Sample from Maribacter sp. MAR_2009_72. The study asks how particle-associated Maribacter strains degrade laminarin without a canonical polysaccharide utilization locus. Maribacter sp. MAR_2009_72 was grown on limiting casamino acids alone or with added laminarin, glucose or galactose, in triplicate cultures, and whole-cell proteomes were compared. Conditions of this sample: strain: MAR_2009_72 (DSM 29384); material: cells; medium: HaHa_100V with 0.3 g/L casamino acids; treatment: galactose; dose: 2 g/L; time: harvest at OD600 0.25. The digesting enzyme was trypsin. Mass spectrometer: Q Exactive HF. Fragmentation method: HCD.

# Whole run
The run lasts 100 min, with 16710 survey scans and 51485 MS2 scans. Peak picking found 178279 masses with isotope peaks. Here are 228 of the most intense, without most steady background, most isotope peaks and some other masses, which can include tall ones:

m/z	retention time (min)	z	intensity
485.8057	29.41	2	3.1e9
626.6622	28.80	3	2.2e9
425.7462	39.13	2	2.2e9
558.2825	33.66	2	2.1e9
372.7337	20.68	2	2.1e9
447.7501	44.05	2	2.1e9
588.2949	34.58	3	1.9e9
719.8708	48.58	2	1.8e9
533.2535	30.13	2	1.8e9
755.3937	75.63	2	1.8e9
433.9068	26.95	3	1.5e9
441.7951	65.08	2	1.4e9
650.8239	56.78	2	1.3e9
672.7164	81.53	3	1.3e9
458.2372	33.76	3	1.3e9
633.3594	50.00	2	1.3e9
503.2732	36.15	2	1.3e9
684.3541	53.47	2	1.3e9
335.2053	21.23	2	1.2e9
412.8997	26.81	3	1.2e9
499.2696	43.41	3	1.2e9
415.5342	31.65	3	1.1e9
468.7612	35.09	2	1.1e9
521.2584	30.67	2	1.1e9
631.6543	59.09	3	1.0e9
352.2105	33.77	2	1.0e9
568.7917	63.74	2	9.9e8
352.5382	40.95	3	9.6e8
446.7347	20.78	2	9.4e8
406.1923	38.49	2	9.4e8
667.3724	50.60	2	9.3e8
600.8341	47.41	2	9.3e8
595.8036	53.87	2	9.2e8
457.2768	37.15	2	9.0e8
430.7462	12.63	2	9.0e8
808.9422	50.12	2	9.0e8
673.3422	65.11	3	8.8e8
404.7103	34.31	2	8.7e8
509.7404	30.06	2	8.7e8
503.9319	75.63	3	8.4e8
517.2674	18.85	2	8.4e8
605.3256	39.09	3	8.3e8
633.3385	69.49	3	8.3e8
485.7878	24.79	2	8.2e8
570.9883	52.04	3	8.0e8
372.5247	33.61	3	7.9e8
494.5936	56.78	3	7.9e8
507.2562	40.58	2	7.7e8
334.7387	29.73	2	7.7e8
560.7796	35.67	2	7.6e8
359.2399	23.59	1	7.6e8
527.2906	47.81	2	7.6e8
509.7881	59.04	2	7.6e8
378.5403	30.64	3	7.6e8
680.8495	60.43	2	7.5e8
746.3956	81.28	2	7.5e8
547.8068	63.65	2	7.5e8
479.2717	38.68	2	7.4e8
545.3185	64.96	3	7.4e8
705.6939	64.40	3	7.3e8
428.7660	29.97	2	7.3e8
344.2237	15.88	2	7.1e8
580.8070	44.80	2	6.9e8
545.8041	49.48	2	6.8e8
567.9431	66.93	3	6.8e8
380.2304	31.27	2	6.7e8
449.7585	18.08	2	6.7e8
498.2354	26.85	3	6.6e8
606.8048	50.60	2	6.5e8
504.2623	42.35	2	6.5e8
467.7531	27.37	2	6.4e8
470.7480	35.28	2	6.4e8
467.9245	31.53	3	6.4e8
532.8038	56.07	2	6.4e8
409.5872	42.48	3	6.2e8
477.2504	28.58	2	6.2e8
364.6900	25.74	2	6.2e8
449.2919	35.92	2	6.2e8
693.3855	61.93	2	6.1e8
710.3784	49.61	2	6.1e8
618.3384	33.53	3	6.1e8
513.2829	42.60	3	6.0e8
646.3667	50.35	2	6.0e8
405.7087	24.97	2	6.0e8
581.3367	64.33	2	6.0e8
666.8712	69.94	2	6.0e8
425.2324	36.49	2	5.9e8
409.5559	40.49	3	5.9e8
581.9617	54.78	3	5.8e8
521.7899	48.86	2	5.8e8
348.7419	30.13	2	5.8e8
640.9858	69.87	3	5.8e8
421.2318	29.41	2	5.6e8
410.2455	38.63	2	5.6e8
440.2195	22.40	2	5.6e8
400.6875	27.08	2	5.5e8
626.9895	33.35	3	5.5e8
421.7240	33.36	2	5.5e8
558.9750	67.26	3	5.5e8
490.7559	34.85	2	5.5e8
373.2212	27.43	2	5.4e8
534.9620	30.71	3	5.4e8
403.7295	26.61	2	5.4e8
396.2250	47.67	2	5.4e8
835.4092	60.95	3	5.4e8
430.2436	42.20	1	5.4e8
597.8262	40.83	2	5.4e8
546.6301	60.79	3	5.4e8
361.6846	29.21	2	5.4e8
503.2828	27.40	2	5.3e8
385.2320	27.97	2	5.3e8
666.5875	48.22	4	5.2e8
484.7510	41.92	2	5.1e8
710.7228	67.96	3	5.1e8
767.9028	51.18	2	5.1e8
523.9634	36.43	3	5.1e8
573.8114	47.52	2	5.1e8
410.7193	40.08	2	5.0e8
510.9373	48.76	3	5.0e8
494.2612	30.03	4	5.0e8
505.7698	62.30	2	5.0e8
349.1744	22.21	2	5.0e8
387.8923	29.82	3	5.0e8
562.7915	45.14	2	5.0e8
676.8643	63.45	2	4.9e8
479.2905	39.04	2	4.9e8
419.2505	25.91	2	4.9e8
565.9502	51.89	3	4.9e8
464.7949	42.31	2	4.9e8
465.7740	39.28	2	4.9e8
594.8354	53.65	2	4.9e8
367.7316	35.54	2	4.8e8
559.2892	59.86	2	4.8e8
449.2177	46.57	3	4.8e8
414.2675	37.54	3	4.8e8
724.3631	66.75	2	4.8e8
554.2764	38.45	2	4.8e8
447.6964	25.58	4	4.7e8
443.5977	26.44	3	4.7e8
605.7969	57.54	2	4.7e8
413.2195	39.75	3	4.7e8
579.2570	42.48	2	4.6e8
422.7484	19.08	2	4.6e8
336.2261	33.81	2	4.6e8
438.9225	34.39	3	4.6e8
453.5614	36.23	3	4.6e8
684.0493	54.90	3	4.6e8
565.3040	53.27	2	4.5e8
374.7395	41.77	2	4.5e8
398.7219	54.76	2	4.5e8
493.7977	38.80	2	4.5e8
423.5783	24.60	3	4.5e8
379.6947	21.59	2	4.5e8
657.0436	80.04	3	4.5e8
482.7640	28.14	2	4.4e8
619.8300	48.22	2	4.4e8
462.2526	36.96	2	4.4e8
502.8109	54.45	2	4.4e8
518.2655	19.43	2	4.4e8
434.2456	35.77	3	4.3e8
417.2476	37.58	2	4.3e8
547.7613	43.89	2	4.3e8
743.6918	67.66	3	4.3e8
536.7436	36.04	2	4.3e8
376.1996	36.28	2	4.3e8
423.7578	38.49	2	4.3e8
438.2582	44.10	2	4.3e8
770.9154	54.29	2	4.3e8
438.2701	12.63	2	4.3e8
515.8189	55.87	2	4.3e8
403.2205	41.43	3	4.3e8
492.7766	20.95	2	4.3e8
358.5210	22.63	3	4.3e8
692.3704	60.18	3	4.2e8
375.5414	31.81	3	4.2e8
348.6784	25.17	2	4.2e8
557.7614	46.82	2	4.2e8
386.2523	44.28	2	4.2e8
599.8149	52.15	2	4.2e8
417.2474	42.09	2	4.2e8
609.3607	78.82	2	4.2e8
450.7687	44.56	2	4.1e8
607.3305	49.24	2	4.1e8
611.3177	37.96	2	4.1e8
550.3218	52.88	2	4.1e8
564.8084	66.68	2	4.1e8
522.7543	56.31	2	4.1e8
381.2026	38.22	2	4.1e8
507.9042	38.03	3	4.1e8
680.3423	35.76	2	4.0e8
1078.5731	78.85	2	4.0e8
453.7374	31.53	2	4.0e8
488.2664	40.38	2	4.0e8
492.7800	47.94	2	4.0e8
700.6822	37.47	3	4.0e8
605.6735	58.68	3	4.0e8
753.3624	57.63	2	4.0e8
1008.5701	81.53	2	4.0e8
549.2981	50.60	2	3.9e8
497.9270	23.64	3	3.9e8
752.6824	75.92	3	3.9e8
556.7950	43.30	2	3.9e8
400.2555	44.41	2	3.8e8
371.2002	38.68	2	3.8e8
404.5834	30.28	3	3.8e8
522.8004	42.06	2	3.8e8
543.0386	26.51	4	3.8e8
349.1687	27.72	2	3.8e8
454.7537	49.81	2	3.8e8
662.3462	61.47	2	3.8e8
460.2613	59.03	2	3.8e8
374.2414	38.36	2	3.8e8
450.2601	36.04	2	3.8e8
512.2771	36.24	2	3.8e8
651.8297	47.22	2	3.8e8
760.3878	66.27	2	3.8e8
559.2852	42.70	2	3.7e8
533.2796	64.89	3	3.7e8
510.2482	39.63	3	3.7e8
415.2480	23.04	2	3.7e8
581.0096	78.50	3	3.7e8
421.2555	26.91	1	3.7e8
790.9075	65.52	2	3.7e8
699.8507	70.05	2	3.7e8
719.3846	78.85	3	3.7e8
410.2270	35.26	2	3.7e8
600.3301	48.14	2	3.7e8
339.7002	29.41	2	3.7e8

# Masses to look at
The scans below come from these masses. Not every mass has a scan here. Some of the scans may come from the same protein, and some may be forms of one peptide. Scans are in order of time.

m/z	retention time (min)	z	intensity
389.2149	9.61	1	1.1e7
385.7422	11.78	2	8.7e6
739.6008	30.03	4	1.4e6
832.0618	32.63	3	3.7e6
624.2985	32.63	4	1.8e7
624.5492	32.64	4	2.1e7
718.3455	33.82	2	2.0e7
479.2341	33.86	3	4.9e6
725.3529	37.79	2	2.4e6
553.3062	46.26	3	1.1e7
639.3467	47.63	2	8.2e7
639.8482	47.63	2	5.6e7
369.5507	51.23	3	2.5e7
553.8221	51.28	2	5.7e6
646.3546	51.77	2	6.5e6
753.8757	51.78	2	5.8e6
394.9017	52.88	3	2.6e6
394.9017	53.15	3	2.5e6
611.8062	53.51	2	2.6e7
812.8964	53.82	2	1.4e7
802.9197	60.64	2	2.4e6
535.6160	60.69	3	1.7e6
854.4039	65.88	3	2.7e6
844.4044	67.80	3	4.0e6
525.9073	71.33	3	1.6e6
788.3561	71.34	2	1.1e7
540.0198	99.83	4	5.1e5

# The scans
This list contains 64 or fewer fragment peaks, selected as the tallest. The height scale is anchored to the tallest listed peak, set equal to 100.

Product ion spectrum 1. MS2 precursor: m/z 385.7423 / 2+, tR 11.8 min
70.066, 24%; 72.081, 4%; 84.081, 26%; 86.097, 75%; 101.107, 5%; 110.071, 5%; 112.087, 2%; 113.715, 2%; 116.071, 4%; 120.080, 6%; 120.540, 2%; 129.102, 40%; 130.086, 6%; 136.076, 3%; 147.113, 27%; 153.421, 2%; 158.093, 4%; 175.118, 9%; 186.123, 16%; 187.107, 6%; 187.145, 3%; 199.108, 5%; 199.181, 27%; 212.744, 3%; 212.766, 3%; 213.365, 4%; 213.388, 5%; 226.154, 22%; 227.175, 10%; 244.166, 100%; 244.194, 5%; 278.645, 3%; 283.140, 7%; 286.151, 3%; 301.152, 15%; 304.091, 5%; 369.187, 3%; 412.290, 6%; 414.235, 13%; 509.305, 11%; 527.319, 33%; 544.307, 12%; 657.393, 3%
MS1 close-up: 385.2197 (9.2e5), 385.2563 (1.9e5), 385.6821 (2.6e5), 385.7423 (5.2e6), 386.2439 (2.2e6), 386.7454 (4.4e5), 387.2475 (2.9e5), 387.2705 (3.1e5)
Sequence: ILGKDPK (high)
Peaks accounted for: 244.166 (y2), 86.097 (Imm-L/I), 129.102 (y1-H2O), 527.319 (b5), 199.181 (a2), 147.113 (y1), 84.081 (Imm-K-NH3), 70.066 (Imm-P), 226.154 (y2-H2O), 186.123 (int. GK), 301.152 (int. GKD), 414.235 (int. LGKD), 544.307 (y5), 509.305 (b5-H2O), 227.175 (b2), 130.086 (y1-NH3), 412.290 (b4), 101.107 (Imm-K), 657.393 (y6)

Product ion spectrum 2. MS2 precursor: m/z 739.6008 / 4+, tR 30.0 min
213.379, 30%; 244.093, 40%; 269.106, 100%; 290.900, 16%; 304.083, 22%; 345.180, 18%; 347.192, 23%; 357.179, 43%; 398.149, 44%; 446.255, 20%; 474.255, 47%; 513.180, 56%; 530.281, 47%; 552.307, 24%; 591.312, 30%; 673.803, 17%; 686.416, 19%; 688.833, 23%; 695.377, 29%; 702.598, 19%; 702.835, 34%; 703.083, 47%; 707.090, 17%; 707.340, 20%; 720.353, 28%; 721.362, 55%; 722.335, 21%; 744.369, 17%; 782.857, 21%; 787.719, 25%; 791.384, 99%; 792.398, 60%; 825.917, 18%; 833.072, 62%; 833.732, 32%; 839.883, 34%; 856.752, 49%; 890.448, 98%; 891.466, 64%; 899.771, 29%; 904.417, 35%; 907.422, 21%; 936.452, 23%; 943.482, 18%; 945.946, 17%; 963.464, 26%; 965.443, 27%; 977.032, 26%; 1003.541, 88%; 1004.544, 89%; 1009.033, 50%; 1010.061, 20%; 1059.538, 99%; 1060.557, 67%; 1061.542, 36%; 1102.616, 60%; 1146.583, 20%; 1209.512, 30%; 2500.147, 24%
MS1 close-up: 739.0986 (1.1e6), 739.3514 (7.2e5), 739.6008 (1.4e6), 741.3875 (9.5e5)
Sequence: GAQEAHEAIRPTDMGNQ(+0.98)SPSLERDQSK as its M+2 isotope (low) or GAQEAHEAIRPTDMGNQSPSLERDQSK as its M+3 isotope (very low) or GAQEAHEAIRPTDMGN(+0.98)QSPSLERDQSK as its M+2 isotope (very low)
The 1 Da shift has two readings: isotope or deamidation.
Fragments explained for the first candidate: 1059.538 (y9), 833.072 (y22+++), 856.752 (y23+++), 530.281 (y9++), 904.417 (b17++), 839.883 (b16++), 899.771 (y24+++), 688.833 (b13++), 936.452 (b26+++), 782.857 (b15++), 907.422 (b9), 707.340 (y25++++ isotope), 1146.583 (y10), 345.180 (y3-NH3), 945.946 (y17++), 744.369 (y20+++), 707.090 (y25++++)

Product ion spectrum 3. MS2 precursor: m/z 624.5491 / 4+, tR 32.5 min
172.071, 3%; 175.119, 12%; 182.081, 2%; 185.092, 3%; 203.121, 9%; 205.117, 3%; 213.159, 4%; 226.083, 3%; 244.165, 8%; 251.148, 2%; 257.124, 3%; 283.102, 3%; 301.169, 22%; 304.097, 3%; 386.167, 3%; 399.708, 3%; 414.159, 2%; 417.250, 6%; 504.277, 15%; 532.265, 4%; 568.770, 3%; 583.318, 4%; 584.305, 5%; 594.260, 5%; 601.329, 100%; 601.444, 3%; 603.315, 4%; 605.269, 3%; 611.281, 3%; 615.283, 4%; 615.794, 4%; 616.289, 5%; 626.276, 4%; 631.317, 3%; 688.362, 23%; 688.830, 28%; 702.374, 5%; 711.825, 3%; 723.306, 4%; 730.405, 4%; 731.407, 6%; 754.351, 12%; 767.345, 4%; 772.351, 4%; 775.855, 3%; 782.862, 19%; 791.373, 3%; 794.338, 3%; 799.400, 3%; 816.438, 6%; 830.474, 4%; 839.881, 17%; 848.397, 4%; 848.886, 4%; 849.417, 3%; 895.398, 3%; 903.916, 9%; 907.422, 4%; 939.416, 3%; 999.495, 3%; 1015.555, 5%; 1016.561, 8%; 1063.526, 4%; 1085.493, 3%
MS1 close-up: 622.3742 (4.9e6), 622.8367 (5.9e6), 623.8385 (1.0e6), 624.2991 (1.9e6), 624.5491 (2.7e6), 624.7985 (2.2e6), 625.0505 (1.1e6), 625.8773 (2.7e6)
Sequence: GAQEAHEAIRPTDMGNQSPSLER as its M+1 isotope (high)
Peaks accounted for: 601.329 (y5), 688.830 (b13++), 688.362 (y6), 301.169 (y5++), 782.862 (b15++), 839.881 (b16++), 504.277 (y4), 754.351 (b14++), 175.119 (y1), 903.916 (b17++), 594.260 (b6), 584.305 (y5-NH3), 907.422 (b9), 583.318 (y5-H2O), 532.265 (b10++), 1063.526 (b10), 723.306 (b7), 304.097 (int. DMG), 895.398 (b17-NH3++), 399.708 (y7-H2O++), 794.338 (b8), 386.167 (b4), 257.124 (b3), 172.071 (int. GN), 799.400 (y7-NH3), 185.092 (int. SP), 631.317 (b12++)

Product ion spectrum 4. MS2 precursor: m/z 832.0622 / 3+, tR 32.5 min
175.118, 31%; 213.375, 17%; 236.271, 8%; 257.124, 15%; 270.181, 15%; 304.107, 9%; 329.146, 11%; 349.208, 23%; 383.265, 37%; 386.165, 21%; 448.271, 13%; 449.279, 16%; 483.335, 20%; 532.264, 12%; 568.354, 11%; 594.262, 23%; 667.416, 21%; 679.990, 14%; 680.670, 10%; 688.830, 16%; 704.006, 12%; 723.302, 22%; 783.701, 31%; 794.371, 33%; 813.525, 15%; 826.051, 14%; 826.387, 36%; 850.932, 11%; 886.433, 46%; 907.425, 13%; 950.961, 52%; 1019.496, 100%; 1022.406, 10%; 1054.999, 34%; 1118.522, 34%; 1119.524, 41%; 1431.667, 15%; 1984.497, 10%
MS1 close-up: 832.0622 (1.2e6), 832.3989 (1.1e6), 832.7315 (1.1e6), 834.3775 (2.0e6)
Sequence: GAQEAHEAIRPTDMGNQSPSLER (fairly high)
Peaks accounted for: 1019.496 (y18++), 950.961 (y17++), 886.433 (y16++), 1119.524 (y20++), 826.387 (parent-NH3+++), 1054.999 (y19++), 1118.522 (y10), 794.371 (y14++), 175.118 (y1), 594.262 (b6), 723.302 (b7), 386.165 (b4), 688.830 (b13++), 1431.667 (y13), 257.124 (b3), 826.051 (parent-H2O+++), 907.425 (b9), 532.264 (b10++), 850.932 (y15++), 329.146 (int. AQE)

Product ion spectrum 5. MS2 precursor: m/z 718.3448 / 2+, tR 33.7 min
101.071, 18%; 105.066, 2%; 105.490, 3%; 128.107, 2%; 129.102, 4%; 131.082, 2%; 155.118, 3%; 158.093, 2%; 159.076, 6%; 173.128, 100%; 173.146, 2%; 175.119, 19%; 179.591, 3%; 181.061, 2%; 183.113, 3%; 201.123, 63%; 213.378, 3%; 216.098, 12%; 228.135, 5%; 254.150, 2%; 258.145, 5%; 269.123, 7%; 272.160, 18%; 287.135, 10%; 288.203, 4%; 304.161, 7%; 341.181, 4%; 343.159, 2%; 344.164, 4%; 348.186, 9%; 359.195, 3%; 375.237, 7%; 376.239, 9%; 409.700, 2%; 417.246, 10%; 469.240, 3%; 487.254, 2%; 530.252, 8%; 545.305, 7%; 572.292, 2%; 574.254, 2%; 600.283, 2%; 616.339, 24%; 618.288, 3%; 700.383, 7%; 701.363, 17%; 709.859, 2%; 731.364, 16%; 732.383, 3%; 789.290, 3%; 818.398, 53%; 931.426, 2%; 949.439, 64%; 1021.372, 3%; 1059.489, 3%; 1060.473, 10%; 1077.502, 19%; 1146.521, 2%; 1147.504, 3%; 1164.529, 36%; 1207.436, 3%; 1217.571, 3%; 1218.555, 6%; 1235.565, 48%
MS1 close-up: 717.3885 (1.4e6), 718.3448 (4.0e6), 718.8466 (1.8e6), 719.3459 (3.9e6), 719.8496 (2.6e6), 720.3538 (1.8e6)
Sequence: TVASQMSDAQLER (high)
Peaks accounted for: 173.128 (a2), 949.439 (y8), 201.123 (b2), 818.398 (y7), 1235.565 (y11), 1164.529 (y10), 616.339 (y5), 1077.502 (y9), 175.119 (y1), 272.160 (b3), 101.071 (Imm-Q), 731.364 (y6), 216.098 (int. SQ), 1060.473 (y9-NH3), 417.246 (y3), 287.135 (y2-NH3), 530.252 (y9-H2O++), 304.161 (y2), 545.305 (y4), 1218.555 (y11-NH3), 159.076 (int. AS), 258.145 (int. VAS), 341.181 (b4-H2O), 1217.571 (y11-H2O), 469.240 (b5-H2O), 1059.489 (y9-H2O), 359.195 (b4), 1147.504 (y10-NH3), 183.113 (b2-H2O), 618.288 (b6), 600.283 (b6-H2O), 131.082 (int. AS-CO), 158.093 (y1-NH3), 1146.521 (y10-H2O), 574.254 (y10-NH3++), 487.254 (b5), 254.150 (b3-H2O), 409.700 (y7++), 931.426 (y8-H2O)

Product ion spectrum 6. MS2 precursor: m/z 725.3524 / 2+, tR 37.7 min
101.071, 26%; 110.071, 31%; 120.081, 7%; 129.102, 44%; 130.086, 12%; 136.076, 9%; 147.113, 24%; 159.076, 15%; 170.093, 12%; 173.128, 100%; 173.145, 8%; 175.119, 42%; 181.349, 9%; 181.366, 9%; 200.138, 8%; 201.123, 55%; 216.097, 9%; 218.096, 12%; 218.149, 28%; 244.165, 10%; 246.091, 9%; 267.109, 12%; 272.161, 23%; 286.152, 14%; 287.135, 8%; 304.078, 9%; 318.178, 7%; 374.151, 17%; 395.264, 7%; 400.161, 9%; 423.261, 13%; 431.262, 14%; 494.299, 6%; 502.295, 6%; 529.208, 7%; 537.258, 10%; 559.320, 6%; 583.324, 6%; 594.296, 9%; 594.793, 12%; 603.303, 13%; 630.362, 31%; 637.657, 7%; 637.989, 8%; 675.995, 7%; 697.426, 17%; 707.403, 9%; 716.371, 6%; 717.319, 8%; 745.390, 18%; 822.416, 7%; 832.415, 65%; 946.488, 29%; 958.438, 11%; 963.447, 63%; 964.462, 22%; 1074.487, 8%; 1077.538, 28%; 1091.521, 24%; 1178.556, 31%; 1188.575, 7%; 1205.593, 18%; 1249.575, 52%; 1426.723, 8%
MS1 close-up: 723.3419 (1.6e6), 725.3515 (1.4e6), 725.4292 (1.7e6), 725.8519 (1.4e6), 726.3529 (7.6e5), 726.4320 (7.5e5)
Compared with scan 5, the neutral mass is about 14.02 Da heavier. Recurring here: scan 5's b2, b3 and y1. Shifted by that mass: that scan's y2 to 318.178, y3 to 431.262, y4 to 559.320, y5 to 630.362, y6 to 745.390.
Sequence: TVASQMSDAQLE(+14.02)R (fairly high)
Peaks accounted for: 173.128 (a2), 832.415 (y7), 963.447 (y8), 201.123 (b2), 1249.575 (y11), 175.119 (y1), 1178.556 (y10), 630.362 (y5), 101.071 (Imm-Q), 1091.521 (y9), 272.161 (b3), 745.390 (y6), 159.076 (int. AS), 431.262 (y3), 244.165 (a3), 537.258 (y9-H2O++), 216.097 (int. SQ), 1074.487 (y9-NH3), 287.135 (int. ASQ), 318.178 (y2), 559.320 (y4)

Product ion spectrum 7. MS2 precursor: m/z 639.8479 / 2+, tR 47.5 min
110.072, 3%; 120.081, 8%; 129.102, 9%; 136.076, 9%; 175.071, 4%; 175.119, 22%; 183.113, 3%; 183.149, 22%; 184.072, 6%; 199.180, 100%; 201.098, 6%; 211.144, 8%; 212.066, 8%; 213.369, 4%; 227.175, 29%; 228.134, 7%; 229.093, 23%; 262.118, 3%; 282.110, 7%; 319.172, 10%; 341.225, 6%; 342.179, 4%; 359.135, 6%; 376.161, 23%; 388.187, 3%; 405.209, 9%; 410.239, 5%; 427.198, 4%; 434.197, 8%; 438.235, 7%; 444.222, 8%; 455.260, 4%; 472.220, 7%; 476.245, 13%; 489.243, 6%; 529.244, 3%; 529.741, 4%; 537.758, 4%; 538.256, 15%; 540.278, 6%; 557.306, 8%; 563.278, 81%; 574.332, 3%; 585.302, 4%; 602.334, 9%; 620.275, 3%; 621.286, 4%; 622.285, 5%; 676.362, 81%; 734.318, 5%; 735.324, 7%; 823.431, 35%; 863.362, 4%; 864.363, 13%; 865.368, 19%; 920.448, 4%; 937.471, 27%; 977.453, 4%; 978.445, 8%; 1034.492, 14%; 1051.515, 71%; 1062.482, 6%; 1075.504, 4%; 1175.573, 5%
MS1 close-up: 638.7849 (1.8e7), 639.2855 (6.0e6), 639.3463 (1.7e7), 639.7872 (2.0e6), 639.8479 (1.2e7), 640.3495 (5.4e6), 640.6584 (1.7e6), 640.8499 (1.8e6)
Sequence: LLNNFISATER as its M+1 isotope (low) or LINNFISATER as its M+1 isotope (low)
These differ only by I and L, which have the same mass.
Fragments explained for the first candidate: 199.180 (a2), 676.362 (y6), 563.278 (y5), 1051.515 (y9), 823.431 (y7), 227.175 (b2), 937.471 (y8), 376.161 (int. NNF), 229.093 (int. NN), 175.119 (y1), 1034.492 (y9-NH3), 476.245 (y4), 602.334 (b5), 405.209 (y3), 120.081 (Imm-F), 228.134 (int. LN), 438.235 (b4-NH3), 489.243 (int. LNNF), 201.098 (int. NN-CO), 342.179 (int. LNN), 585.302 (b5-NH3), 920.448 (y8-NH3), 455.260 (b4), 574.332 (a5), 388.187 (y3-NH3), 262.118 (int. NF)

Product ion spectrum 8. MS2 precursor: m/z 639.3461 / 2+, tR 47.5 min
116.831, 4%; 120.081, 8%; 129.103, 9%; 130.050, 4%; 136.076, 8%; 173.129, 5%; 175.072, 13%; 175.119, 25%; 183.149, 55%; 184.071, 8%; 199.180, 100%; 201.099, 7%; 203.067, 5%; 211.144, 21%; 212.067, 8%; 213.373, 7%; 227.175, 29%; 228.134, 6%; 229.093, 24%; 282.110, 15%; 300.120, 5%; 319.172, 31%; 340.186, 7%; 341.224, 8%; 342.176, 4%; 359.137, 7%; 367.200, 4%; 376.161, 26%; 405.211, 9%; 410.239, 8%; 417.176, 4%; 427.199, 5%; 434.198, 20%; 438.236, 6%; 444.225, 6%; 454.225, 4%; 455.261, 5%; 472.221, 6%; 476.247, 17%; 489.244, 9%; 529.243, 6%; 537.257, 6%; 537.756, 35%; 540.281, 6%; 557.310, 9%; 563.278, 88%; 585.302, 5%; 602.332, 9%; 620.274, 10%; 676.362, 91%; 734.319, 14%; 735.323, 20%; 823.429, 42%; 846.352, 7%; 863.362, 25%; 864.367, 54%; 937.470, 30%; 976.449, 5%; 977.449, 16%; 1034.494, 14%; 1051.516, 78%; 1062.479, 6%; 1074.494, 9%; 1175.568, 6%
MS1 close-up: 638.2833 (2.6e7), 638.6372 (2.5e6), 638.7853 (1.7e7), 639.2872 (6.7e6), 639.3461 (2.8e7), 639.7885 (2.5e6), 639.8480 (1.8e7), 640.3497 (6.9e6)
Sequence: LLNNFISATER (low) or LINNFISATER (low)
These differ only by I and L, which have the same mass.
Fragments explained for the first candidate: 199.180 (a2), 676.362 (y6), 563.278 (y5), 1051.516 (y9), 823.429 (y7), 937.470 (y8), 227.175 (b2), 376.161 (int. NNF), 175.119 (y1), 229.093 (int. NN), 476.247 (y4), 1034.494 (y9-NH3), 602.332 (b5), 489.244 (int. LNNF), 405.211 (y3), 120.081 (Imm-F), 201.099 (int. NN-CO), 438.236 (b4-NH3), 228.134 (int. LN), 585.302 (b5-NH3), 455.261 (b4), 342.176 (int. LNN)

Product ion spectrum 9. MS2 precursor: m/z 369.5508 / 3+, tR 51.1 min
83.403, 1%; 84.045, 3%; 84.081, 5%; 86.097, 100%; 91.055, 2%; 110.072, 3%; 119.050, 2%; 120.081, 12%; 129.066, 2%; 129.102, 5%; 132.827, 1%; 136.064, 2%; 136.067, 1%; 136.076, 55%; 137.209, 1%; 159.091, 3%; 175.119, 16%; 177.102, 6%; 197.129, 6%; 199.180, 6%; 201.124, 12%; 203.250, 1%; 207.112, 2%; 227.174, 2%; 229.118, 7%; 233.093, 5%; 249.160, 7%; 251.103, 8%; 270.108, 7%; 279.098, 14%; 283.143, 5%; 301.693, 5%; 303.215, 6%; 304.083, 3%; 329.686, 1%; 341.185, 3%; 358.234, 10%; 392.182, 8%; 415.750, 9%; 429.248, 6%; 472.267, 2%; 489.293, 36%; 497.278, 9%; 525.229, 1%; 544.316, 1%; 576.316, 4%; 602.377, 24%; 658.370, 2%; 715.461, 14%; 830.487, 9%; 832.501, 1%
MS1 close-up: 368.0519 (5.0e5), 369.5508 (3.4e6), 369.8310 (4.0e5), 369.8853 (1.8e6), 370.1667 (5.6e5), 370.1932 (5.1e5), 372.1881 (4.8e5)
Sequence: LYDLIWKR (high)
Peaks accounted for: 86.097 (Imm-L/I), 136.076 (Imm-Y), 489.293 (y3), 602.377 (y4), 175.119 (y1), 279.098 (int. YD), 715.461 (y5), 201.124 (int. DL-CO), 358.234 (y5++), 415.750 (y6++), 497.278 (y7++), 830.487 (y6), 392.182 (b3), 251.103 (int. YD-CO), 229.118 (int. DL), 249.160 (a2), 199.180 (int. LI-CO), 303.215 (y2), 301.693 (y4++), 84.081 (Imm-K-NH3), 159.091 (Imm-W), 472.267 (y3-NH3), 227.174 (int. LI)

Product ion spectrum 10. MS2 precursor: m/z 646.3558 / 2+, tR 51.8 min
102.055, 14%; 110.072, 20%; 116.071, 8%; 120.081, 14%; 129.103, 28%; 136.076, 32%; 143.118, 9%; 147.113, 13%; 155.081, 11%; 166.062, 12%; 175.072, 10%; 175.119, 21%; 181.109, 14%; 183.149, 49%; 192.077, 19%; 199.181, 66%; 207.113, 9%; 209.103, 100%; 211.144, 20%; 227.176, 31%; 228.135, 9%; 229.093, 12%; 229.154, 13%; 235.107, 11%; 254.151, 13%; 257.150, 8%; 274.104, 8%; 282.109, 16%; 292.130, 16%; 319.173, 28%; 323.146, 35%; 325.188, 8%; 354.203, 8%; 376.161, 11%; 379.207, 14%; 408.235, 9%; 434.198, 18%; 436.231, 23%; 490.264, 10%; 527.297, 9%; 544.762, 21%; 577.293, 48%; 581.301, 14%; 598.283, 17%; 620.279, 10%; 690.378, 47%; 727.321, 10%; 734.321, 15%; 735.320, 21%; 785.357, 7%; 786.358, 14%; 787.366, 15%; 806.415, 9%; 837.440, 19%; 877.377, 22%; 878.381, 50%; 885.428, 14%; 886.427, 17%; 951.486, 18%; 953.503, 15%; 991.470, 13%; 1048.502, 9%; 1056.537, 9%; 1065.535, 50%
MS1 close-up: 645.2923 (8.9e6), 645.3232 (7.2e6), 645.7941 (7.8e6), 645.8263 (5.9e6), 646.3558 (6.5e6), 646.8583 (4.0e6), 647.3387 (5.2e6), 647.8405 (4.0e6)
Sequence: LLNNFISATE(+14.02)R (low) or LINNFISATE(+14.02)R (low)
These differ only by I and L, which have the same mass.
Fragments explained for the first candidate: 199.181 (a2), 1065.535 (y9), 577.293 (y5), 690.378 (y6), 227.176 (b2), 175.119 (y1), 837.440 (y7), 951.486 (y8), 581.301 (y10-NH3++), 120.081 (Imm-F), 376.161 (int. NNF), 490.264 (y4), 1048.502 (y9-NH3)

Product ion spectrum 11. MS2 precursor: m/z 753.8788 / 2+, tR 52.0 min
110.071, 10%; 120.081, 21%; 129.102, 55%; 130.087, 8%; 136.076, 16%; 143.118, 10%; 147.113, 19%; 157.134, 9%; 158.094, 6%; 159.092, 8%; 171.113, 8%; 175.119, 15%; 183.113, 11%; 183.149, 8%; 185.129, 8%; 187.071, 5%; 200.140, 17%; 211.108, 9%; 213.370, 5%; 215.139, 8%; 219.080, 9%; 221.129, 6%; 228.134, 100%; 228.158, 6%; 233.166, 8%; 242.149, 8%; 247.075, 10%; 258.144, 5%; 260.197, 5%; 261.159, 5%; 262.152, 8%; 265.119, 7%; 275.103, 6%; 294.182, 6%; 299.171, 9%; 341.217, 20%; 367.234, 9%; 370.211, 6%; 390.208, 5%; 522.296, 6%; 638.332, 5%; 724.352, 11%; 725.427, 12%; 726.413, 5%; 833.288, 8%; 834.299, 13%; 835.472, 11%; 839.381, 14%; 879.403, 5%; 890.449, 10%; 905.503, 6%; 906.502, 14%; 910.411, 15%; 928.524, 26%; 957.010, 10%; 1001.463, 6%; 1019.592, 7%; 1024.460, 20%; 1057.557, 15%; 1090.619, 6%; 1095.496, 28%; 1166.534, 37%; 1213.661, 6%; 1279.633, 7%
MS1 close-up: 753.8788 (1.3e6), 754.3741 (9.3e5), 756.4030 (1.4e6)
Sequence: LNIAANADSDDFIK (high)
Peaks accounted for: 228.134 (b2), 129.102 (y1-H2O), 1166.534 (y11), 1095.496 (y10), 120.081 (Imm-F), 341.217 (b3), 1024.460 (y9), 147.113 (y1), 200.140 (a2), 910.411 (y8), 839.381 (y7), 724.352 (y6), 211.108 (b2-NH3), 299.171 (int. NIA), 157.134 (int. IA-CO), 130.087 (y1-NH3), 185.129 (int. IA), 233.166 (int. FI-CO), 1279.633 (y12), 370.211 (int. NIAA), 522.296 (y4), 187.071 (int. AD), 261.159 (int. FI), 260.197 (y2)

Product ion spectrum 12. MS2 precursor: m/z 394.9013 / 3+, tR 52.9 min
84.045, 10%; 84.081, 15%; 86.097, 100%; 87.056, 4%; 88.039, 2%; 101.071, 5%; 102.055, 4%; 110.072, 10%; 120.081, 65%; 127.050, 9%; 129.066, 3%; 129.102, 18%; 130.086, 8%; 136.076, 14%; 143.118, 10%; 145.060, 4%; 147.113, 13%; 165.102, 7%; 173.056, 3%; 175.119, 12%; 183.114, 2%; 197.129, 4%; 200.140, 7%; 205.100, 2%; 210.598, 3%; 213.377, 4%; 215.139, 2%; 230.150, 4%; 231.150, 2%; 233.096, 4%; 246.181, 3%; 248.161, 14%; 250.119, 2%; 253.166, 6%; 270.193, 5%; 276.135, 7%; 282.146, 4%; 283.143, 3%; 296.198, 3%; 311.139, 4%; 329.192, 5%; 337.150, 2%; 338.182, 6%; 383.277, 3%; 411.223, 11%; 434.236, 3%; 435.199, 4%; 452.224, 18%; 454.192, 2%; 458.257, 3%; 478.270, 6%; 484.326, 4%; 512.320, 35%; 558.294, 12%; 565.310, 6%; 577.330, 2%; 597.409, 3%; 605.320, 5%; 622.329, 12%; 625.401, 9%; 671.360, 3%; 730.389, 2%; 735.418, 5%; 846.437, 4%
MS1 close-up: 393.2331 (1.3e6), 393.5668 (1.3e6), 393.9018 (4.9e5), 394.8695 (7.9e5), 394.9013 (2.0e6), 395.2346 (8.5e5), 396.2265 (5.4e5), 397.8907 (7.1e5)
Sequence: LRLEIFYTK (high)
Peaks accounted for: 86.097 (Imm-L/I), 120.081 (Imm-F), 512.320 (b4), 129.102 (y1-H2O), 84.081 (Imm-K-NH3), 136.076 (Imm-Y), 248.161 (y2), 147.113 (y1), 558.294 (y4), 411.223 (y3), 84.045 (Imm-E-H2O), 625.401 (b5), 130.086 (y1-NH3), 253.166 (b2-NH3), 270.193 (b2), 484.326 (a4), 311.139 (int. FY), 230.150 (y2-H2O), 102.055 (Imm-E), 283.143 (int. FY-CO), 383.277 (b3), 597.409 (a5)

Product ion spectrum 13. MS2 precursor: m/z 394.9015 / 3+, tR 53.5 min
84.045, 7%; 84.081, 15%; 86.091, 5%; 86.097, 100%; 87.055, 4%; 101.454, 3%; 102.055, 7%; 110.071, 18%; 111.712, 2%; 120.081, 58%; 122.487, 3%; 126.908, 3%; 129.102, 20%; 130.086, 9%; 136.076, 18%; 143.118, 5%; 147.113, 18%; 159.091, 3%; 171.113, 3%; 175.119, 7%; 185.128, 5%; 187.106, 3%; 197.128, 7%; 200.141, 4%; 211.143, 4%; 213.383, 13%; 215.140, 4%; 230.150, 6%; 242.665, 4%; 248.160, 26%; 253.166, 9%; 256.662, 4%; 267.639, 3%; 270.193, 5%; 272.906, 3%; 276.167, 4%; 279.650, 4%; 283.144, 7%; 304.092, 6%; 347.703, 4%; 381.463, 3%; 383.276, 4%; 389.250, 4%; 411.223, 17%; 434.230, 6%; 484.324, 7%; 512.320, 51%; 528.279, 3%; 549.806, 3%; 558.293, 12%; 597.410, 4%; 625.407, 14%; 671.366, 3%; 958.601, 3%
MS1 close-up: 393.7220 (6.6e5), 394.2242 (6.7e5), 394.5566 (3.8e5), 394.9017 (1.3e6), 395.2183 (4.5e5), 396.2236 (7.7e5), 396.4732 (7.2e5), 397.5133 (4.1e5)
Same precursor as scan 12. Shared peaks include scan 12's b2, b3, b4, b5, y1, y2, y3 and y4.
Sequence: LRLEIFYTK (high)
Peaks accounted for: 86.097 (Imm-L/I), 120.081 (Imm-F), 512.320 (b4), 248.160 (y2), 129.102 (y1-H2O), 136.076 (Imm-Y), 147.113 (y1), 411.223 (y3), 84.081 (Imm-K-NH3), 625.407 (b5), 558.293 (y4), 130.086 (y1-NH3), 253.166 (b2-NH3), 484.324 (a4), 84.045 (Imm-E-H2O), 102.055 (Imm-E), 230.150 (y2-H2O), 270.193 (b2), 256.662 (b4++), 597.410 (a5), 279.650 (y4++), 383.276 (b3)

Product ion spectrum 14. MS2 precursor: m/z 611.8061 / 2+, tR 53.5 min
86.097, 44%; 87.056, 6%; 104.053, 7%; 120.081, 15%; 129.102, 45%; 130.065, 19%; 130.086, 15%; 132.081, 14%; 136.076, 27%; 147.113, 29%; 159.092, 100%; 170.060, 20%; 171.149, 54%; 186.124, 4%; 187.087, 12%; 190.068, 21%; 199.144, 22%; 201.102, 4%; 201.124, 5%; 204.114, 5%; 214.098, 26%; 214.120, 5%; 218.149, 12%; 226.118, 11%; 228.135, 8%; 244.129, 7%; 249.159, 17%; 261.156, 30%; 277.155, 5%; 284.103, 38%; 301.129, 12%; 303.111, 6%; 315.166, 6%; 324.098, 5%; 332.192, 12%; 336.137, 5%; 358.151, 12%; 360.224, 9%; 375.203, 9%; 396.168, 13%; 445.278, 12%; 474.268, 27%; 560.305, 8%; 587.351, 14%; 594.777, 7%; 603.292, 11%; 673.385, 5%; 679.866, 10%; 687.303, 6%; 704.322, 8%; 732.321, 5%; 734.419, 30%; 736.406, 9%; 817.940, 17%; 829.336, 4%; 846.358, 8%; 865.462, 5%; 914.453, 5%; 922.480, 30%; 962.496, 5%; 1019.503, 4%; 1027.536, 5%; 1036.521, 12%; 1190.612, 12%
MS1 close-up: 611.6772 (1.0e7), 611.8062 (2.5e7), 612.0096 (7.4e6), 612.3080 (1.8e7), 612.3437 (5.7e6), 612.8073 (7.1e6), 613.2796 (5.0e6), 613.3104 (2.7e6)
Sequence: WNGMFINVNK (high)
Peaks accounted for: 159.092 (Imm-W), 129.102 (y1-H2O), 86.097 (Imm-L/I), 284.103 (b2-NH3), 734.419 (y6), 261.156 (y2), 922.480 (y8), 147.113 (y1), 474.268 (y4), 130.086 (y1-NH3), 120.081 (Imm-F), 587.351 (y5), 301.129 (b2), 1036.521 (y9), 358.151 (b3), 603.292 (parent-NH3++), 360.224 (y3), 375.203 (int. FIN), 228.135 (int. IN), 846.358 (b7-NH3), 104.053 (Imm-M), 244.129 (y2-NH3), 87.056 (Imm-N), 303.111 (int. NGM), 336.137 (int. GMF), 865.462 (y7), 732.321 (b6-NH3), 214.120 (int. NV), 1019.503 (y9-NH3), 186.124 (int. NV-CO)
Likely co-fragmented peptide: VVYITDREAIIDINAK, 3+, precursor 611.68. Ions: 199.144 (b2), 218.149 (y2), 332.192 (y3), 445.278 (y4), 560.305 (y5), 673.385 (y6)

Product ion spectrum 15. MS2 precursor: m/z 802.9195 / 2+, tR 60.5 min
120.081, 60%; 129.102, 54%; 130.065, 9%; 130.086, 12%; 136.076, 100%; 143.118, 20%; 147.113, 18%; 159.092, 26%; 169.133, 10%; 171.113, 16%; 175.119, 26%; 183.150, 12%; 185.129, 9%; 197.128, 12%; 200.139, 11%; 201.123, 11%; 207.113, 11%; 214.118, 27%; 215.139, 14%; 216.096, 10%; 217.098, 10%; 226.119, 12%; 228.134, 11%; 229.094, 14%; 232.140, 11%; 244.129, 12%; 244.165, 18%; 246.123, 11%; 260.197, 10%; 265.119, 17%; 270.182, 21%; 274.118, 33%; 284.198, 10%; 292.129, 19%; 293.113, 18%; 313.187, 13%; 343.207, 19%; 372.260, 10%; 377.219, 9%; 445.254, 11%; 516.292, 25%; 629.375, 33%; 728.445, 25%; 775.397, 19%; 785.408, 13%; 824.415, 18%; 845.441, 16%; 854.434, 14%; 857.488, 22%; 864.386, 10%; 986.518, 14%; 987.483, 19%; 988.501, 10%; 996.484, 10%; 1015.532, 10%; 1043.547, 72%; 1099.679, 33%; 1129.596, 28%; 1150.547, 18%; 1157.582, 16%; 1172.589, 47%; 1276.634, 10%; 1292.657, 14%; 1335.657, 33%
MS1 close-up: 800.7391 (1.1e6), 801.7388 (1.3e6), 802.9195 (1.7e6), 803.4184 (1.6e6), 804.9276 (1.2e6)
Sequence: LGVYEGEEVLANVGR (high)
Peaks accounted for: 136.076 (Imm-Y), 1043.547 (y10), 1172.589 (y11), 629.375 (y6), 1335.657 (y12), 175.119 (y1), 728.445 (y7), 516.292 (y5), 857.488 (y8), 270.182 (b3), 143.118 (a2), 171.113 (b2), 986.518 (y9), 445.254 (y4), 232.140 (y2), 284.198 (int. VLA)

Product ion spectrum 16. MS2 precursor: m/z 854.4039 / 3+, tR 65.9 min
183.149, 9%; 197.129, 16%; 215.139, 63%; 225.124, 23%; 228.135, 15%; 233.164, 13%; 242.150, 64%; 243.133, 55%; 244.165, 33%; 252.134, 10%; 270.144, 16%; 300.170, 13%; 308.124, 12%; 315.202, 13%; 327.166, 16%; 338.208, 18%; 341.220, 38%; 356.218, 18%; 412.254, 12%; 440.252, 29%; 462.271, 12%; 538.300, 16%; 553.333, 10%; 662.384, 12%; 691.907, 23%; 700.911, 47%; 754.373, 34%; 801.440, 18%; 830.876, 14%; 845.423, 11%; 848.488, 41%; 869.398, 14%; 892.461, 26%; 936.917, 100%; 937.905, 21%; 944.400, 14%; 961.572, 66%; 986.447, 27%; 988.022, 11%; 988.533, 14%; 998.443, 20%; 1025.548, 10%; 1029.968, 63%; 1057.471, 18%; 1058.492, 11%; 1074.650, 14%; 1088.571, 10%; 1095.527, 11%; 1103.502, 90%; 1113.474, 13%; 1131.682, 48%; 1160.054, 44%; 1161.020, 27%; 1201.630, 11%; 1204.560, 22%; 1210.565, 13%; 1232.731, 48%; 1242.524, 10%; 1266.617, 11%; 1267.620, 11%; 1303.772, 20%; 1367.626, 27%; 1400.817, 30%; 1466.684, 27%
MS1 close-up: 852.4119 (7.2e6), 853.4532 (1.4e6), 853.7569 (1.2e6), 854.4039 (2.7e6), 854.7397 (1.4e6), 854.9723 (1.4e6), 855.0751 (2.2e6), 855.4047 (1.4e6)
Sequence: EIIFSVPDRYVEDEDSEYSIR (high)
Peaks accounted for: 936.917 (y15++), 1103.502 (y18++), 215.139 (a2), 1029.968 (y17++), 243.133 (b2), 1160.054 (y19++), 754.373 (y6), 986.447 (y16++), 225.124 (b2-H2O), 998.443 (y8), 338.208 (b3-H2O), 356.218 (b3), 538.300 (y4), 869.398 (y7), 830.876 (y13++), 1113.474 (y9), 1242.524 (y10)

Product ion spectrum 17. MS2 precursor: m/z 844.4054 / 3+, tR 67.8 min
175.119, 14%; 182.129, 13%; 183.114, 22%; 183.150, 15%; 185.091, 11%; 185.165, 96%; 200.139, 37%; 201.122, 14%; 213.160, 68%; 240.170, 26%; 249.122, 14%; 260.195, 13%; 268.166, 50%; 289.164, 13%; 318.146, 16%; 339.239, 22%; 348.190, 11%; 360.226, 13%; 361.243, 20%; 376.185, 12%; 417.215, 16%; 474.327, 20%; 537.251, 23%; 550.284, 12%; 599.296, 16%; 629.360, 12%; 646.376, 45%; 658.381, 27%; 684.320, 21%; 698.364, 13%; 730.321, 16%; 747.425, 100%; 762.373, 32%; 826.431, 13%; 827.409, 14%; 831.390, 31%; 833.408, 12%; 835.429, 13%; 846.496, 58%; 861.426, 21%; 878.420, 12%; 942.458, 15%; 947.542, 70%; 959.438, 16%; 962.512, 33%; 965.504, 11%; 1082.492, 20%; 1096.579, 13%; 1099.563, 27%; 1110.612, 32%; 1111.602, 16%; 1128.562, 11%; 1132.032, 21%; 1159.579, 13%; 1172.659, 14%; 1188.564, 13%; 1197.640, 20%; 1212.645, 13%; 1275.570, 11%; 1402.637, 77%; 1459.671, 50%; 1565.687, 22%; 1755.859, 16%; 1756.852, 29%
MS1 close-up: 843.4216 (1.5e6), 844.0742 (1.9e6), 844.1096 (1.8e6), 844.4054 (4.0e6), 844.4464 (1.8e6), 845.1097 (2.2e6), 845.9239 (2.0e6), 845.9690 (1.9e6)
Sequence: GPIVNSLFHYPTNMQFFSSSEK as its M+1 isotope (fairly high)
Peaks accounted for: 1402.637 (y12), 268.166 (b3), 831.390 (y7), 240.170 (a3), 537.251 (y5), 1565.687 (y13), 1132.032 (y19++), 684.320 (y6), 1082.492 (y18++), 959.438 (y8), 1188.564 (y20++), 965.504 (b9), 348.190 (int. SLF), 1128.562 (b10)

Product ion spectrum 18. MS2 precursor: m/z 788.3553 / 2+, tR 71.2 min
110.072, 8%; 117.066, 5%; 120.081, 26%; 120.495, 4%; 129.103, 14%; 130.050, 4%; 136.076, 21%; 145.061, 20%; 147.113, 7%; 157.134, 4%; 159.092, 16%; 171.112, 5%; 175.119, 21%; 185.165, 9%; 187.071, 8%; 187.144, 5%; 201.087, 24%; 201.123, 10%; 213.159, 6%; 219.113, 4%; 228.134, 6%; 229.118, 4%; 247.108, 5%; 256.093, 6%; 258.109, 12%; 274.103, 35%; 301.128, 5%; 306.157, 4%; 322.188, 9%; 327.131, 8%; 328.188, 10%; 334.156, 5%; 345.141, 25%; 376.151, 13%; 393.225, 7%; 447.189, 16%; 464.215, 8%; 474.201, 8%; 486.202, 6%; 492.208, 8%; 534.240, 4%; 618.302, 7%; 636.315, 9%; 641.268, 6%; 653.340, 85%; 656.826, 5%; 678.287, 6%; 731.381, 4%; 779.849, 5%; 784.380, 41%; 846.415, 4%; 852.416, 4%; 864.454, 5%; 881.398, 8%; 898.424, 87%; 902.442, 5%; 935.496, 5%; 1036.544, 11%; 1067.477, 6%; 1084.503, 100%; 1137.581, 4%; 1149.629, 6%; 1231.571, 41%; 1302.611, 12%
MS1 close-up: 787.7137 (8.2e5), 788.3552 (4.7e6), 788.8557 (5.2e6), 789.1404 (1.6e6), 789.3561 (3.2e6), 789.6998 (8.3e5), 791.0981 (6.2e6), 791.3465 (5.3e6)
Sequence: SGEAFWNMPYAFR (high)
Peaks accounted for: 1084.503 (y8), 898.424 (y7), 653.340 (y5), 1231.571 (y9), 784.380 (y6), 274.103 (b3), 120.081 (Imm-F), 345.141 (b4), 201.087 (int. EA), 175.119 (y1), 136.076 (Imm-Y), 145.061 (b2), 159.092 (Imm-W), 1302.611 (y10), 258.109 (int. GEA), 636.315 (y5-NH3), 322.188 (y2), 327.131 (b4-H2O), 464.215 (a5), 474.201 (b5-H2O), 492.208 (b5), 187.071 (int. GE), 881.398 (y7-NH3), 393.225 (y3), 256.093 (b3-H2O), 1067.477 (y8-NH3), 678.287 (b6), 301.128 (int. WN), 334.156 (int. FW), 779.849 (parent-NH3++), 117.066 (a2), 219.113 (int. AF), 534.240 (y8-NH3++)

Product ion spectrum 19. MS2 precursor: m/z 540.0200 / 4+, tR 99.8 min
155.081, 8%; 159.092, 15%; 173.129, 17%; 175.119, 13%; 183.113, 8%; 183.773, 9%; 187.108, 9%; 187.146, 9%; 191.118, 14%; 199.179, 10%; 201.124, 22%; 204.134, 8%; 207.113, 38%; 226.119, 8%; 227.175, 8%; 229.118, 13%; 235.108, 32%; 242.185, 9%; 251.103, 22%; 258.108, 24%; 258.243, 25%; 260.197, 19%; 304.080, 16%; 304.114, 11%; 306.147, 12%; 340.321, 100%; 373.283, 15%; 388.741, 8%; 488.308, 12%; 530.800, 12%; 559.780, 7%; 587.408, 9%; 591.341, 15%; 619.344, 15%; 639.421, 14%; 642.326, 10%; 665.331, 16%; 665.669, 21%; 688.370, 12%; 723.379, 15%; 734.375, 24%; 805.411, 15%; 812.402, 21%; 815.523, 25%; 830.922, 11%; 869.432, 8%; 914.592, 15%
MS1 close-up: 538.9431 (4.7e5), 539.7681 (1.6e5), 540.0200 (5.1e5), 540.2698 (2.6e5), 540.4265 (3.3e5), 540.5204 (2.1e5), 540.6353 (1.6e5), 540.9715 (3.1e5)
Sequence: YAADIKDKFGENADMDLLK (high)
Peaks accounted for: 207.113 (a2), 235.108 (b2), 734.375 (y6), 258.108 (int. AAD), 665.669 (y18+++ isotope), 812.402 (y14++), 260.197 (y2), 665.331 (y18+++), 805.411 (y7), 619.344 (y5), 373.283 (y3), 488.308 (y4), 306.147 (b3), 187.146 (y3++), 242.185 (y2-H2O)

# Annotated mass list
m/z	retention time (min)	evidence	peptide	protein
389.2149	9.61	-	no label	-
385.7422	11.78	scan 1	ILGKDPK	topA
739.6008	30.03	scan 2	GAQEAHEAIRPTDMGNQ(+0.98)SPSLERDQSK as its M+2 isotope (uncertain)	topA
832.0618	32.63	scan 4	GAQEAHEAIRPTDMGNQSPSLER	topA
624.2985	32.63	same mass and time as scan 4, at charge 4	GAQEAHEAIRPTDMGNQSPSLER	topA
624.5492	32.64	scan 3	GAQEAHEAIRPTDMGNQSPSLER as its M+1 isotope	topA
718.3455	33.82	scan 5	TVASQMSDAQLER	topA
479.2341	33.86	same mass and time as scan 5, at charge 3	TVASQMSDAQLER	topA
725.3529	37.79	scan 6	TVASQMSDAQLE(+14.02)R	topA
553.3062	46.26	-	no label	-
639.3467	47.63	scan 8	LLNNFISATER (I or L uncertain)	topA
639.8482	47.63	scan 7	LLNNFISATER as its M+1 isotope (I or L uncertain)	topA
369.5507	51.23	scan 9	LYDLIWKR	topA
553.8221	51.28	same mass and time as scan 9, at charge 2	LYDLIWKR	topA
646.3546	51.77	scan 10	LLNNFISATE(+14.02)R (I or L uncertain)	topA
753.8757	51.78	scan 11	LNIAANADSDDFIK	-
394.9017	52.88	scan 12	LRLEIFYTK	-
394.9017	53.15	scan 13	LRLEIFYTK	-
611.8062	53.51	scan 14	WNGMFINVNK	topA
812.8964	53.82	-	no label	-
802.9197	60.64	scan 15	LGVYEGEEVLANVGR	topA
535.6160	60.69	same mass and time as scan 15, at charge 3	LGVYEGEEVLANVGR	topA
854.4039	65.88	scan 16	EIIFSVPDRYVEDEDSEYSIR	-
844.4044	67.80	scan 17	GPIVNSLFHYPTNMQFFSSSEK as its M+1 isotope	-
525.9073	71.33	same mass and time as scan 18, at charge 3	SGEAFWNMPYAFR	-
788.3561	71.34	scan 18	SGEAFWNMPYAFR	-
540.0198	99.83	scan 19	YAADIKDKFGENADMDLLK	-

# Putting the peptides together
- Scans 1, 2, 3, 4, 5, 6, 7, 8, 9, 10, 14 and 15: 8 peptides of DNA topoisomerase 1 (topA, A0A1H4JXZ1, Maribacter dokdonensis). These scans cover residues 324-371, 427-437, 589-595, 651-665 and 728-737 of its 829 residues.